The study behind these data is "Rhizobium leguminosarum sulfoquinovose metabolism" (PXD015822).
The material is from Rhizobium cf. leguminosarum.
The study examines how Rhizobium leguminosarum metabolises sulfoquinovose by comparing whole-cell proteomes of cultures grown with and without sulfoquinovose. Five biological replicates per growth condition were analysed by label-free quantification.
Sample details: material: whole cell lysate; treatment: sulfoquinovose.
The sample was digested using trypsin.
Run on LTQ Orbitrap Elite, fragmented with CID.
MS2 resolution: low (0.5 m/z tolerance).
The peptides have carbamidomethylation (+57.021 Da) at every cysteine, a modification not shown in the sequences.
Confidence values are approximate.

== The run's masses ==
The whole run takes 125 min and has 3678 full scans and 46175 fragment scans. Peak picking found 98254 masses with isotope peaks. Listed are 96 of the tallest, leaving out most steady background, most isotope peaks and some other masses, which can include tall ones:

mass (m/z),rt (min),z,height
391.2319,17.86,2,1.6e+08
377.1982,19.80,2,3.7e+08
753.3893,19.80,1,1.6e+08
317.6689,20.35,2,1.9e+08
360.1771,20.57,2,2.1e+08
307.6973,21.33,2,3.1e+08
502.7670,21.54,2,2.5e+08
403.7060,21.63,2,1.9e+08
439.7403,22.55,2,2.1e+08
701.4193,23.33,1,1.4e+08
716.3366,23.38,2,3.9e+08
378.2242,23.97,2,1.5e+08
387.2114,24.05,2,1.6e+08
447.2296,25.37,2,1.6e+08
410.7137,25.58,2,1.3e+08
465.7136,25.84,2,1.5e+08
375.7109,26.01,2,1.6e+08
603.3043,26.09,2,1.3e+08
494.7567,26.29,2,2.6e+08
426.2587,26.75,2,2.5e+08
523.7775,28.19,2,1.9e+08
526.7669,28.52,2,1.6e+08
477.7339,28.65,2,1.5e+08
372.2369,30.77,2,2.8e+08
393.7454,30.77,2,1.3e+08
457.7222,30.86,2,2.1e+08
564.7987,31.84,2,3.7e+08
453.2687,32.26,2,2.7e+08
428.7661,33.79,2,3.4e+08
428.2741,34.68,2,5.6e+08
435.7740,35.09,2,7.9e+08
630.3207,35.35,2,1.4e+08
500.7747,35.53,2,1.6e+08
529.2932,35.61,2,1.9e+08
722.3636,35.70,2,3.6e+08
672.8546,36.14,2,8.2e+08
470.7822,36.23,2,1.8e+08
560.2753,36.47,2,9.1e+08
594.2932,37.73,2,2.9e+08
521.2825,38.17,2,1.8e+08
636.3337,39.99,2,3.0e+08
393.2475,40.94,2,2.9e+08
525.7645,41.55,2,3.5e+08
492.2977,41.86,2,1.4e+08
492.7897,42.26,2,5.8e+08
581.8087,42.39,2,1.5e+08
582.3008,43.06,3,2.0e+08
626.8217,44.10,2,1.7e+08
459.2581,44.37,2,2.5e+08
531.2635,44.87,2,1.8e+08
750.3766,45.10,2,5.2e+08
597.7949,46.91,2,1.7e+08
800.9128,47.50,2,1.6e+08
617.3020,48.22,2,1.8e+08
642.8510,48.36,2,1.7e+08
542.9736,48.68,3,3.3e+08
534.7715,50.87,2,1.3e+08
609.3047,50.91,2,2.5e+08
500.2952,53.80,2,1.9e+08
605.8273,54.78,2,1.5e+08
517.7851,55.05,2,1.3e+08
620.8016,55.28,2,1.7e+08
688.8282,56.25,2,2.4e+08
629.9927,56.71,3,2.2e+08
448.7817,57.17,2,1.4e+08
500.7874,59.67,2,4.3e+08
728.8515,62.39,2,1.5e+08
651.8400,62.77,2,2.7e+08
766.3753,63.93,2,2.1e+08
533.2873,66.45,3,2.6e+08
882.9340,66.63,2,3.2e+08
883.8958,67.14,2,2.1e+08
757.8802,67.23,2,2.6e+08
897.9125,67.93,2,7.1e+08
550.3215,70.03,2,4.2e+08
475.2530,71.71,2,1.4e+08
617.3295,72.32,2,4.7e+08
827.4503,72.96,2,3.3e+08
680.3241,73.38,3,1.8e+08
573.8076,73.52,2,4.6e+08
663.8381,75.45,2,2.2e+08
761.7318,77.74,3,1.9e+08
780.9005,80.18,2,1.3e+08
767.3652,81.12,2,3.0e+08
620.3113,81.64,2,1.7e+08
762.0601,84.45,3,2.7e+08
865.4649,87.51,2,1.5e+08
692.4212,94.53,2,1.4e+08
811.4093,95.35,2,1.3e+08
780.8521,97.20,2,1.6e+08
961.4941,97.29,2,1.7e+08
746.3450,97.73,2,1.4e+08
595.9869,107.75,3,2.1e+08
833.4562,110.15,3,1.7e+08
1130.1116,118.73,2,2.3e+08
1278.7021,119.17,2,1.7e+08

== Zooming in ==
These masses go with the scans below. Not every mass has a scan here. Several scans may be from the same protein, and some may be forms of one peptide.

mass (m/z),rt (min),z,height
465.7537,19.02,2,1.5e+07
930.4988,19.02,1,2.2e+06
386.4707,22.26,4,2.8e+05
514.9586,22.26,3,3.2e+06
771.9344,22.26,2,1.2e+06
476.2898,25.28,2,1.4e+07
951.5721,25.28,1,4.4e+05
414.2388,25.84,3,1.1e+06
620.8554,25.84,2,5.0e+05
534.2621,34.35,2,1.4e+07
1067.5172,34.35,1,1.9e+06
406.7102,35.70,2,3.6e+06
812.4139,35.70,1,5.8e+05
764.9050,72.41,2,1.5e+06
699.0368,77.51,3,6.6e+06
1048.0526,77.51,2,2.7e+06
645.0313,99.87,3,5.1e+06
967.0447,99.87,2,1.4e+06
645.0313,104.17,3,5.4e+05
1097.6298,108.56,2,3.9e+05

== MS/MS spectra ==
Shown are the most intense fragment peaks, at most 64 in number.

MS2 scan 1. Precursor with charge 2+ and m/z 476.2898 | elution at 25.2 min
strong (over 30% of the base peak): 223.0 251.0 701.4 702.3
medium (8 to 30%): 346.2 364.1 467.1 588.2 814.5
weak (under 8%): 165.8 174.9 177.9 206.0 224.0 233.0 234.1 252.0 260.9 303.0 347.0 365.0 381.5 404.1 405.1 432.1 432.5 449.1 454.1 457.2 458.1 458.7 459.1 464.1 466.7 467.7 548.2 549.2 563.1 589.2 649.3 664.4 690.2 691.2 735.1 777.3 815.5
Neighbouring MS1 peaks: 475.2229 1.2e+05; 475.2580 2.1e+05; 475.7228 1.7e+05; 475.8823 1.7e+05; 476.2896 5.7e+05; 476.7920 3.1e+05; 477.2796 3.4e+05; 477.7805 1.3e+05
First choice: HIIIATGAR (almost certain)
Identified fragments: 223.0 (a2+), 251.0 (b2+), 346.2 (b3-H2O+), 364.1 (b3+), 365.0 (b3+ iso1), 404.1 (y4+), 405.1 (y4+ iso1), 458.1 (y5-NH3+), 467.1 (parent-H2O++), 548.2 (b5+), 549.2 (b5+ iso1), 588.2 (y6+), 589.2 (y6+ iso1), 701.4 (y7+), 702.3 (y7+ iso1), 814.5 (y8+), 815.5 (y8+ iso1)

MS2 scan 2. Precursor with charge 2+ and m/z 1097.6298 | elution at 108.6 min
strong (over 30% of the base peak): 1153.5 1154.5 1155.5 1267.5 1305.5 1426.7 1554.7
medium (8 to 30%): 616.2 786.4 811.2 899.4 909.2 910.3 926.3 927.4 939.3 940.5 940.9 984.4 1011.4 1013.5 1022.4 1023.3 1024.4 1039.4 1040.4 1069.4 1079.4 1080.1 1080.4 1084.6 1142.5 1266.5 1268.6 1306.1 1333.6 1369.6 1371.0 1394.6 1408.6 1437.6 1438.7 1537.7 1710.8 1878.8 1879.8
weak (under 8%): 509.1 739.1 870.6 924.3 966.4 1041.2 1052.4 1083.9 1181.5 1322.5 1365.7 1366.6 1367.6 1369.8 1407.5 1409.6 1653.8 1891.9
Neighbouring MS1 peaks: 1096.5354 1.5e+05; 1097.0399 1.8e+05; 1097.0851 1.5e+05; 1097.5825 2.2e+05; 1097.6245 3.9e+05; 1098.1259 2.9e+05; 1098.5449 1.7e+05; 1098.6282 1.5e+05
First choice: LISAVGVQGNIENLGLEALGVK (almost certain)
Identified fragments: 616.2 (y6+), 786.4 (y8+), 899.4 (y9+), 939.3 (b10+), 940.9 (y19++), 984.4 (y20++), 1013.5 (y10+), 1052.4 (b11+), 1142.5 (y11+), 1181.5 (b12+), 1369.6 (y13+), 1408.6 (b14+), 1426.7 (y14+), 1537.7 (y15-NH3+), 1554.7 (y15+), 1653.8 (y16+), 1710.8 (y17+), 1891.9 (b19+)

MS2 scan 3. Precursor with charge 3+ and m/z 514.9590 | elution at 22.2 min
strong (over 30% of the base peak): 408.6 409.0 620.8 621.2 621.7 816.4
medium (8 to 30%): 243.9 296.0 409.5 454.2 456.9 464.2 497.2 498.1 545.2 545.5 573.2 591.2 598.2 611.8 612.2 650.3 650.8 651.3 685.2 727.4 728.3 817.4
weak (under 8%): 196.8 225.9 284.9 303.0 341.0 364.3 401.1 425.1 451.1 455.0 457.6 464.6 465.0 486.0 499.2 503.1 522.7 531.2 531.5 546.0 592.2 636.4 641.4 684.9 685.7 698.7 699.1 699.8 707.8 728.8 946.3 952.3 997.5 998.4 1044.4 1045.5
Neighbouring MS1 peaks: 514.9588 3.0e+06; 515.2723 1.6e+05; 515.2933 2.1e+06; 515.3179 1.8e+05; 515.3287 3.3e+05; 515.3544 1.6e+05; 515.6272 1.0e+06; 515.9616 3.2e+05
First choice: SSKPVVEPQHPLPK (almost certain)
Identified fragments: 243.9 (y2+), 296.0 (y5++), 303.0 (b3+), 364.3 (b7++), 408.6 (y7++), 454.2 (y4+), 455.0 (y4+ iso1), 456.9 (y12+++), 464.2 (y8-H2O++), 522.7 (y9++), 545.5 (b10++), 573.2 (y5-H2O+), 591.2 (y5+), 592.2 (y5+ iso1), 598.2 (b6+), 611.8 (y11-H2O++), 620.8 (y11++), 650.3 (b12++), 685.2 (y12++), 698.7 (b13++), 727.4 (b7+), 816.4 (y7+), 817.4 (y7+ iso1), 952.3 (b9+), 1044.4 (y9+)

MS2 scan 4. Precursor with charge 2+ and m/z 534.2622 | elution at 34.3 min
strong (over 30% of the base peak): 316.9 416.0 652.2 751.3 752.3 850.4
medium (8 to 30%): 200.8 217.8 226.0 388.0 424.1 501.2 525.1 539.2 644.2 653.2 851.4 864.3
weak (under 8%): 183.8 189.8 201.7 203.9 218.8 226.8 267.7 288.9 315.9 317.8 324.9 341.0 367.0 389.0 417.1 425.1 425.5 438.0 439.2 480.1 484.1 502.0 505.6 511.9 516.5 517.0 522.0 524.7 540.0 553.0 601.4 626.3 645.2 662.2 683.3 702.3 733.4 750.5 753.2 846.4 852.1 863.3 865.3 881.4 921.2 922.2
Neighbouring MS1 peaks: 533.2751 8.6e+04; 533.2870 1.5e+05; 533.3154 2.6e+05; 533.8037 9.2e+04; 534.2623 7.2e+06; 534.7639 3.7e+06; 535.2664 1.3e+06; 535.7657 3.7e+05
First choice: GCVVIDGYGK (almost certain)
Identified fragments: 203.9 (y2+), 217.8 (b2+), 316.9 (b3+), 367.0 (y3+), 388.0 (a4+), 416.0 (b4+), 417.1 (b4+ iso1), 424.1 (y4+), 425.1 (y4+ iso1), 501.2 (a5+), 505.6 (y9++), 525.1 (parent-H2O++), 539.2 (y5+), 540.0 (y5+ iso1), 644.2 (b6+), 645.2 (b6+ iso1), 652.2 (y6+), 653.2 (y6+ iso1), 751.3 (y7+), 752.3 (y7+ iso1), 846.4 (b8-H2O+), 850.4 (y8+), 851.4 (y8+ iso1), 864.3 (b8+), 865.3 (b8+ iso1)

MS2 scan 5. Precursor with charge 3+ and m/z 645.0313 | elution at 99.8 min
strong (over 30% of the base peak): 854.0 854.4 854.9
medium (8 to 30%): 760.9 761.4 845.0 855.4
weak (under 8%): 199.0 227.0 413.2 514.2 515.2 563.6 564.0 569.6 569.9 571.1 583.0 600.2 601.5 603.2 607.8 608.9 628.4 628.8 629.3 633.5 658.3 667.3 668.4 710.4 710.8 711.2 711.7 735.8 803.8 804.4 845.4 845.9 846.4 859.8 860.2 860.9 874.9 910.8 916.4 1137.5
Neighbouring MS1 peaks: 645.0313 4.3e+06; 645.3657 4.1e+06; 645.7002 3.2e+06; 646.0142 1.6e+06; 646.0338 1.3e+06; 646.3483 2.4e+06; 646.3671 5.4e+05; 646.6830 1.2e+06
First choice: LIWTYFEALKPDVLPK (almost certain)
Identified fragments: 628.8 (y11++), 668.4 (y6+), 710.8 (y12++), 760.9 (y13++), 845.0 (y14-H2O++), 854.4 (y14++)

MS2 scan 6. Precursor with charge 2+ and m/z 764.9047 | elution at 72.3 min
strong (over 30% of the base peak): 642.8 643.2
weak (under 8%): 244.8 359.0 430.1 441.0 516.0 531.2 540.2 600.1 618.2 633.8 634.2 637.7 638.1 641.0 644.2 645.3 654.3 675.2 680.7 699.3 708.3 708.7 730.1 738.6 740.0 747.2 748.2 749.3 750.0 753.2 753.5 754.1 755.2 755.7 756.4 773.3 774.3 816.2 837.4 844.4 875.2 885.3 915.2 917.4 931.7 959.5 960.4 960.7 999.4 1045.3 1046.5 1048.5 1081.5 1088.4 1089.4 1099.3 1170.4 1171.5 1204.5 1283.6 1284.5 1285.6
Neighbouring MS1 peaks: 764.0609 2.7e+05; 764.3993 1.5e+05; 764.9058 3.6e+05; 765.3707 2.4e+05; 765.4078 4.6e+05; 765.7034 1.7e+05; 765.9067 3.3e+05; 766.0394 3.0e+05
First choice: IMPVEDAEITAIAR (almost certain)
Identified fragments: 430.1 (y4+), 441.0 (b4+), 531.2 (y5+), 643.2 (y12++), 708.7 (y13++), 773.3 (y7+), 774.3 (y7+ iso1), 844.4 (y8+), 959.5 (y9+), 960.4 (y9+ iso1), 1088.4 (y10+), 1089.4 (y10+ iso1), 1284.5 (y12+), 1285.6 (y12+ iso1)

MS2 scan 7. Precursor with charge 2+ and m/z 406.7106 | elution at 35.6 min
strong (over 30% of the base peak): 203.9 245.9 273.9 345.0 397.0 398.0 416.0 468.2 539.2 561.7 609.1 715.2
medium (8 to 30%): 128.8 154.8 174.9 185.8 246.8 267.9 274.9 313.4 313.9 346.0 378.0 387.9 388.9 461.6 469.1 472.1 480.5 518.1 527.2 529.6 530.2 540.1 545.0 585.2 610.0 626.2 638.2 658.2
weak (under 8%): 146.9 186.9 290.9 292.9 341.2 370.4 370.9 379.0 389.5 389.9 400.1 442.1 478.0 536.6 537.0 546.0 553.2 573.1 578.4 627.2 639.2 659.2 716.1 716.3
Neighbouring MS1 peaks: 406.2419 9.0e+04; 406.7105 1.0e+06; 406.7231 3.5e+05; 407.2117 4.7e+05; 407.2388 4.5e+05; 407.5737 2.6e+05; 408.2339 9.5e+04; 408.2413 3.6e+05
First choice: PGIEPDGK (almost certain)
Identified fragments: 146.9 (y1+), 203.9 (y2+), 267.9 (b3+), 397.0 (b4+), 416.0 (y4+), 545.0 (y5+), 546.0 (y5+ iso1), 609.1 (b6+), 610.0 (b6+ iso1), 658.2 (y6+), 659.2 (y6+ iso1), 715.2 (y7+), 716.1 (y7+ iso1)

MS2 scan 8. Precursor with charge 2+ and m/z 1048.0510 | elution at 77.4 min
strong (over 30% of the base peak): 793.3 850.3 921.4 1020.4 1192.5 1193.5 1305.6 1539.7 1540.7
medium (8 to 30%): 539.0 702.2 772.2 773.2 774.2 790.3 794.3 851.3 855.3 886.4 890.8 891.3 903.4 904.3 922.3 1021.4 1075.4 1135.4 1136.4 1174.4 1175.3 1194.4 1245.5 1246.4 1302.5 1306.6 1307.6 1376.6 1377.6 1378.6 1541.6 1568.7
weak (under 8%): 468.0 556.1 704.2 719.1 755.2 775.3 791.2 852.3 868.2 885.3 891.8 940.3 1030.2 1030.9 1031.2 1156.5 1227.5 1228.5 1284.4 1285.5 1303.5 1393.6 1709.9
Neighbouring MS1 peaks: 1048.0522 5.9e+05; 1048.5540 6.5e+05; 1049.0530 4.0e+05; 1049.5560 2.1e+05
First choice: TNVAGIYAIGDVAGPPMLAHK (almost certain)
Identified fragments: 468.0 (y4+), 539.0 (b6-NH3+), 556.1 (b6+), 702.2 (b7-NH3+), 719.1 (b7+), 772.2 (b8-H2O+), 773.2 (b8-NH3+), 774.2 (b8-NH3+ iso1), 790.3 (b8+), 791.2 (b8+ iso1), 793.3 (y7+), 794.3 (y7+ iso1), 850.3 (y8+), 851.3 (y8+ iso1), 855.3 (y17++), 885.3 (b9-H2O+), 886.4 (b9-NH3+), 891.3 (y18++), 903.4 (b9+), 921.4 (y9+), 922.3 (y9+ iso1), 940.3 (y19++), 1020.4 (y10+), 1021.4 (y10+ iso1), 1075.4 (b11+), 1135.4 (y11+), 1136.4 (y11+ iso1), 1156.5 (b12-H2O+), 1174.4 (b12+), 1175.3 (b12+ iso1), 1192.5 (y12+), 1193.5 (y12+ iso1), 1227.5 (b13-H2O+), 1228.5 (b13-NH3+), 1245.5 (b13+), 1246.4 (b13+ iso1), 1284.4 (b14-H2O+), 1302.5 (b14+), 1303.5 (b14+ iso1), 1305.6 (y13+), 1306.6 (y13+ iso1), 1376.6 (y14+), 1377.6 (y14+ iso1), 1539.7 (y15+), 1540.7 (y15+ iso1), 1709.9 (y17+)

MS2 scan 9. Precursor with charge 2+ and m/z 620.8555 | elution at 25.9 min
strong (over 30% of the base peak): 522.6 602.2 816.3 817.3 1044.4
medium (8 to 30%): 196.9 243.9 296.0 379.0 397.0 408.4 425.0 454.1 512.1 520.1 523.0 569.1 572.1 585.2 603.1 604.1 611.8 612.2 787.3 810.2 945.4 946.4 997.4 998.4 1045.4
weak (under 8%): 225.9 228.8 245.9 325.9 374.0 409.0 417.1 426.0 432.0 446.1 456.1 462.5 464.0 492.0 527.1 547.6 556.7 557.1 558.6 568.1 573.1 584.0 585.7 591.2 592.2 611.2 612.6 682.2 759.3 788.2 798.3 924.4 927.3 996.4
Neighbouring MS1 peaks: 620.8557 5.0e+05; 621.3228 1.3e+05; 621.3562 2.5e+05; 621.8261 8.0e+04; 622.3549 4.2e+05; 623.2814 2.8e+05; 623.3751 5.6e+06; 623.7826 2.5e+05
Against scan 3, this peptide measures about 302.16 Da lighter. Shared peaks include that scan's y2+, y4+, y5+, y7+, y9+ and y9++. Moved by the same mass: that scan's b6+ to 296.0 (b3+ here), b7+ to 425.0 (b4+ here).
First choice: PVVEPQHPLPK (almost certain)
Identified fragments: 196.9 (b2+), 243.9 (y2+), 296.0 (b3+), 397.0 (a4+), 425.0 (b4+), 426.0 (b4+ iso1), 454.1 (y4+), 522.6 (y9++), 572.1 (y10++), 591.2 (y5+), 611.8 (parent-H2O++), 759.3 (a7+), 787.3 (b7+), 788.2 (b7+ iso1), 798.3 (y7-H2O+), 816.3 (y7+), 817.3 (y7+ iso1), 927.3 (y8-H2O+), 945.4 (y8+), 946.4 (y8+ iso1), 997.4 (b9+), 998.4 (b9+ iso1), 1044.4 (y9+), 1045.4 (y9+ iso1)

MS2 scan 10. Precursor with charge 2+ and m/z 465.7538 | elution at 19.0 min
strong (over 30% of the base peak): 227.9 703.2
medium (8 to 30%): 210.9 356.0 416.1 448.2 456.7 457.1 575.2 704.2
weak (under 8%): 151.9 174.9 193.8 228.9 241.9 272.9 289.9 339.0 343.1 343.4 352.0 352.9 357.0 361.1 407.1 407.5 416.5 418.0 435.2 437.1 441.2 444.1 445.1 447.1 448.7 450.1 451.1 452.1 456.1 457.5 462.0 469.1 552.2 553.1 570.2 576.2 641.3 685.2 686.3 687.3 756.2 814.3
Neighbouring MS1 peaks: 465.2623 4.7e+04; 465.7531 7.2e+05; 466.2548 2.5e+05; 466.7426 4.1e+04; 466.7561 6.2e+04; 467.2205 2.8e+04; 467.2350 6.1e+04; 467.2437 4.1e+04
First choice: VQQITADR (almost certain)
Identified fragments: 174.9 (y1+), 210.9 (b2-NH3+), 227.9 (b2+), 289.9 (y2+), 352.0 (y6++), 356.0 (b3+), 357.0 (b3+ iso1), 361.1 (y3+), 407.1 (y7-H2O++), 416.1 (y7++), 441.2 (a4+), 456.7 (parent-H2O++), 570.2 (b5+), 575.2 (y5+), 576.2 (y5+ iso1), 686.3 (y6-NH3+), 687.3 (y6-NH3+ iso1), 703.2 (y6+), 704.2 (y6+ iso1)

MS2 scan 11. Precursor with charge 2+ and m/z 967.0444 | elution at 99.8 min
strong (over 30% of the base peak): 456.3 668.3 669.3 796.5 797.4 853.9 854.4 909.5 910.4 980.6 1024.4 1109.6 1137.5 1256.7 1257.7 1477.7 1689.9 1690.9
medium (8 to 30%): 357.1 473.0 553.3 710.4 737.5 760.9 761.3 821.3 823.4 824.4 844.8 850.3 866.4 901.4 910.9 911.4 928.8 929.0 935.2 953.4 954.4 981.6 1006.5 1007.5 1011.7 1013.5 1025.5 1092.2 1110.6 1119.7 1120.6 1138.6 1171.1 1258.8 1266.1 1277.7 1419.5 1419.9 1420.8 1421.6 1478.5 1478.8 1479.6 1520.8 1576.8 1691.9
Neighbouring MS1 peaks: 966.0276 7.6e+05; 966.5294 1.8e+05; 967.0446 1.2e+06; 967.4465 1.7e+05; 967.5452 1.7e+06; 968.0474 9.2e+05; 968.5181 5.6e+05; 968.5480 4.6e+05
The same neutral mass as scan 5, at another charge and at about the same time. Recurring here: scan 5's y6+, y12++ and y13++.
First choice: LIWTYFEALKPDVLPK (almost certain)
Identified fragments: 357.1 (y3+), 456.3 (y4+), 553.3 (y5-H2O+), 668.3 (y6+), 669.3 (y6+ iso1), 710.4 (y12++), 760.9 (y13++), 796.5 (y7+), 797.4 (y7+ iso1), 824.4 (b6+), 853.9 (y14++), 909.5 (y8+), 910.4 (y15++), 953.4 (b7+), 980.6 (y9+), 981.6 (y9+ iso1), 1006.5 (b8-H2O+), 1007.5 (b8-H2O+ iso1), 1024.4 (b8+), 1025.5 (b8+ iso1), 1109.6 (y10+), 1110.6 (y10+ iso1), 1137.5 (b9+), 1138.6 (b9+ iso1), 1256.7 (y11+), 1257.7 (y11+ iso1), 1477.7 (b12+), 1520.8 (y13+), 1576.8 (b13+), 1689.9 (b14+), 1690.9 (b14+ iso1)

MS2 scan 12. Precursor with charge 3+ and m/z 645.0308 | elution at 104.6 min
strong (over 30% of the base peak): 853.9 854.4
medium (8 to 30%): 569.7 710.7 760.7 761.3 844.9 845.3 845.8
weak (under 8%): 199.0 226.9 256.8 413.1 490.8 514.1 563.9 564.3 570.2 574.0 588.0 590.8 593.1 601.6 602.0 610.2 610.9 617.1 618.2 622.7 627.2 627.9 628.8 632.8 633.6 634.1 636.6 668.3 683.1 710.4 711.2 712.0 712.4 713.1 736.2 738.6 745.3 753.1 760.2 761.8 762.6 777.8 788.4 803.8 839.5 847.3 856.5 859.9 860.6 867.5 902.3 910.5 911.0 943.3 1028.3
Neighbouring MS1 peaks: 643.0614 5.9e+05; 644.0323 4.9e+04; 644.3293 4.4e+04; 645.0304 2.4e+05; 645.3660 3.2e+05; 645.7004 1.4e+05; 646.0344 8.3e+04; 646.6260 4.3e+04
The same precursor as scan 5, but 5 min later. The peaks in common include scan 5's y6+, y12++, y13++ and y14++.
First choice: LIWTYFEALKPDVLPK (almost certain)
Identified fragments: 569.7 (b9++ or y14+++), 633.6 (b10++), 668.3 (y6+), 710.7 (y12++), 760.7 (y13++), 845.8 (b14++), 854.4 (y14++)

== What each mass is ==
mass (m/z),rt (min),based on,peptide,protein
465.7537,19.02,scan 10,VQQITADR,Dihydrolipoyl dehydrogenase (A0A1B1C6L0)
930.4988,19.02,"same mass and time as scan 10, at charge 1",VQQITADR,Dihydrolipoyl dehydrogenase (A0A1B1C6L0)
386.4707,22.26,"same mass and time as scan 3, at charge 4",SSKPVVEPQHPLPK,Dihydrolipoyl dehydrogenase (A0A1B1C6L0)
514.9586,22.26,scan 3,SSKPVVEPQHPLPK,Dihydrolipoyl dehydrogenase (A0A1B1C6L0)
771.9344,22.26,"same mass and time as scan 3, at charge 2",SSKPVVEPQHPLPK,Dihydrolipoyl dehydrogenase (A0A1B1C6L0)
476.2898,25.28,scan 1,HIIIATGAR,Dihydrolipoyl dehydrogenase (A0A1B1C6L0)
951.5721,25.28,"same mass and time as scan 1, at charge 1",HIIIATGAR,Dihydrolipoyl dehydrogenase (A0A1B1C6L0)
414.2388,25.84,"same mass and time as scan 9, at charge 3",PVVEPQHPLPK,Dihydrolipoyl dehydrogenase (A0A1B1C6L0)
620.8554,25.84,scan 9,PVVEPQHPLPK,Dihydrolipoyl dehydrogenase (A0A1B1C6L0)
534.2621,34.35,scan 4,GCVVIDGYGK,Dihydrolipoyl dehydrogenase (A0A1B1C6L0)
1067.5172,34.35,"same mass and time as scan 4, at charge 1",GCVVIDGYGK,Dihydrolipoyl dehydrogenase (A0A1B1C6L0)
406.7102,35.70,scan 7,PGIEPDGK,Dihydrolipoyl dehydrogenase (A0A1B1C6L0)
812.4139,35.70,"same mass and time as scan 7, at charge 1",PGIEPDGK,Dihydrolipoyl dehydrogenase (A0A1B1C6L0)
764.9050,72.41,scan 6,IMPVEDAEITAIAR,Dihydrolipoyl dehydrogenase (A0A1B1C6L0)
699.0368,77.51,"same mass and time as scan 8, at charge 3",TNVAGIYAIGDVAGPPMLAHK,Dihydrolipoyl dehydrogenase (A0A1B1C6L0)
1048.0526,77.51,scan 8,TNVAGIYAIGDVAGPPMLAHK,Dihydrolipoyl dehydrogenase (A0A1B1C6L0)
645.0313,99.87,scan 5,LIWTYFEALKPDVLPK,Dihydrolipoyl dehydrogenase (A0A1B1C6L0)
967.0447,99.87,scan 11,LIWTYFEALKPDVLPK,Dihydrolipoyl dehydrogenase (A0A1B1C6L0)
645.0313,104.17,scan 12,LIWTYFEALKPDVLPK,Dihydrolipoyl dehydrogenase (A0A1B1C6L0)
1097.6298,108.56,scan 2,LISAVGVQGNIENLGLEALGVK,Dihydrolipoyl dehydrogenase (A0A1B1C6L0)

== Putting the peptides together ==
- Scans 1, 2, 3, 4, 5, 6, 7, 8, 9, 10, 11 and 12: 10 peptides of Dihydrolipoyl dehydrogenase (BA011_06425, A0A1B1C6L0, Rhizobium leguminosarum). These scans cover residues 128-141, 154-162, 167-190, 224-237, 274-303 and 307-337 of its 482 residues.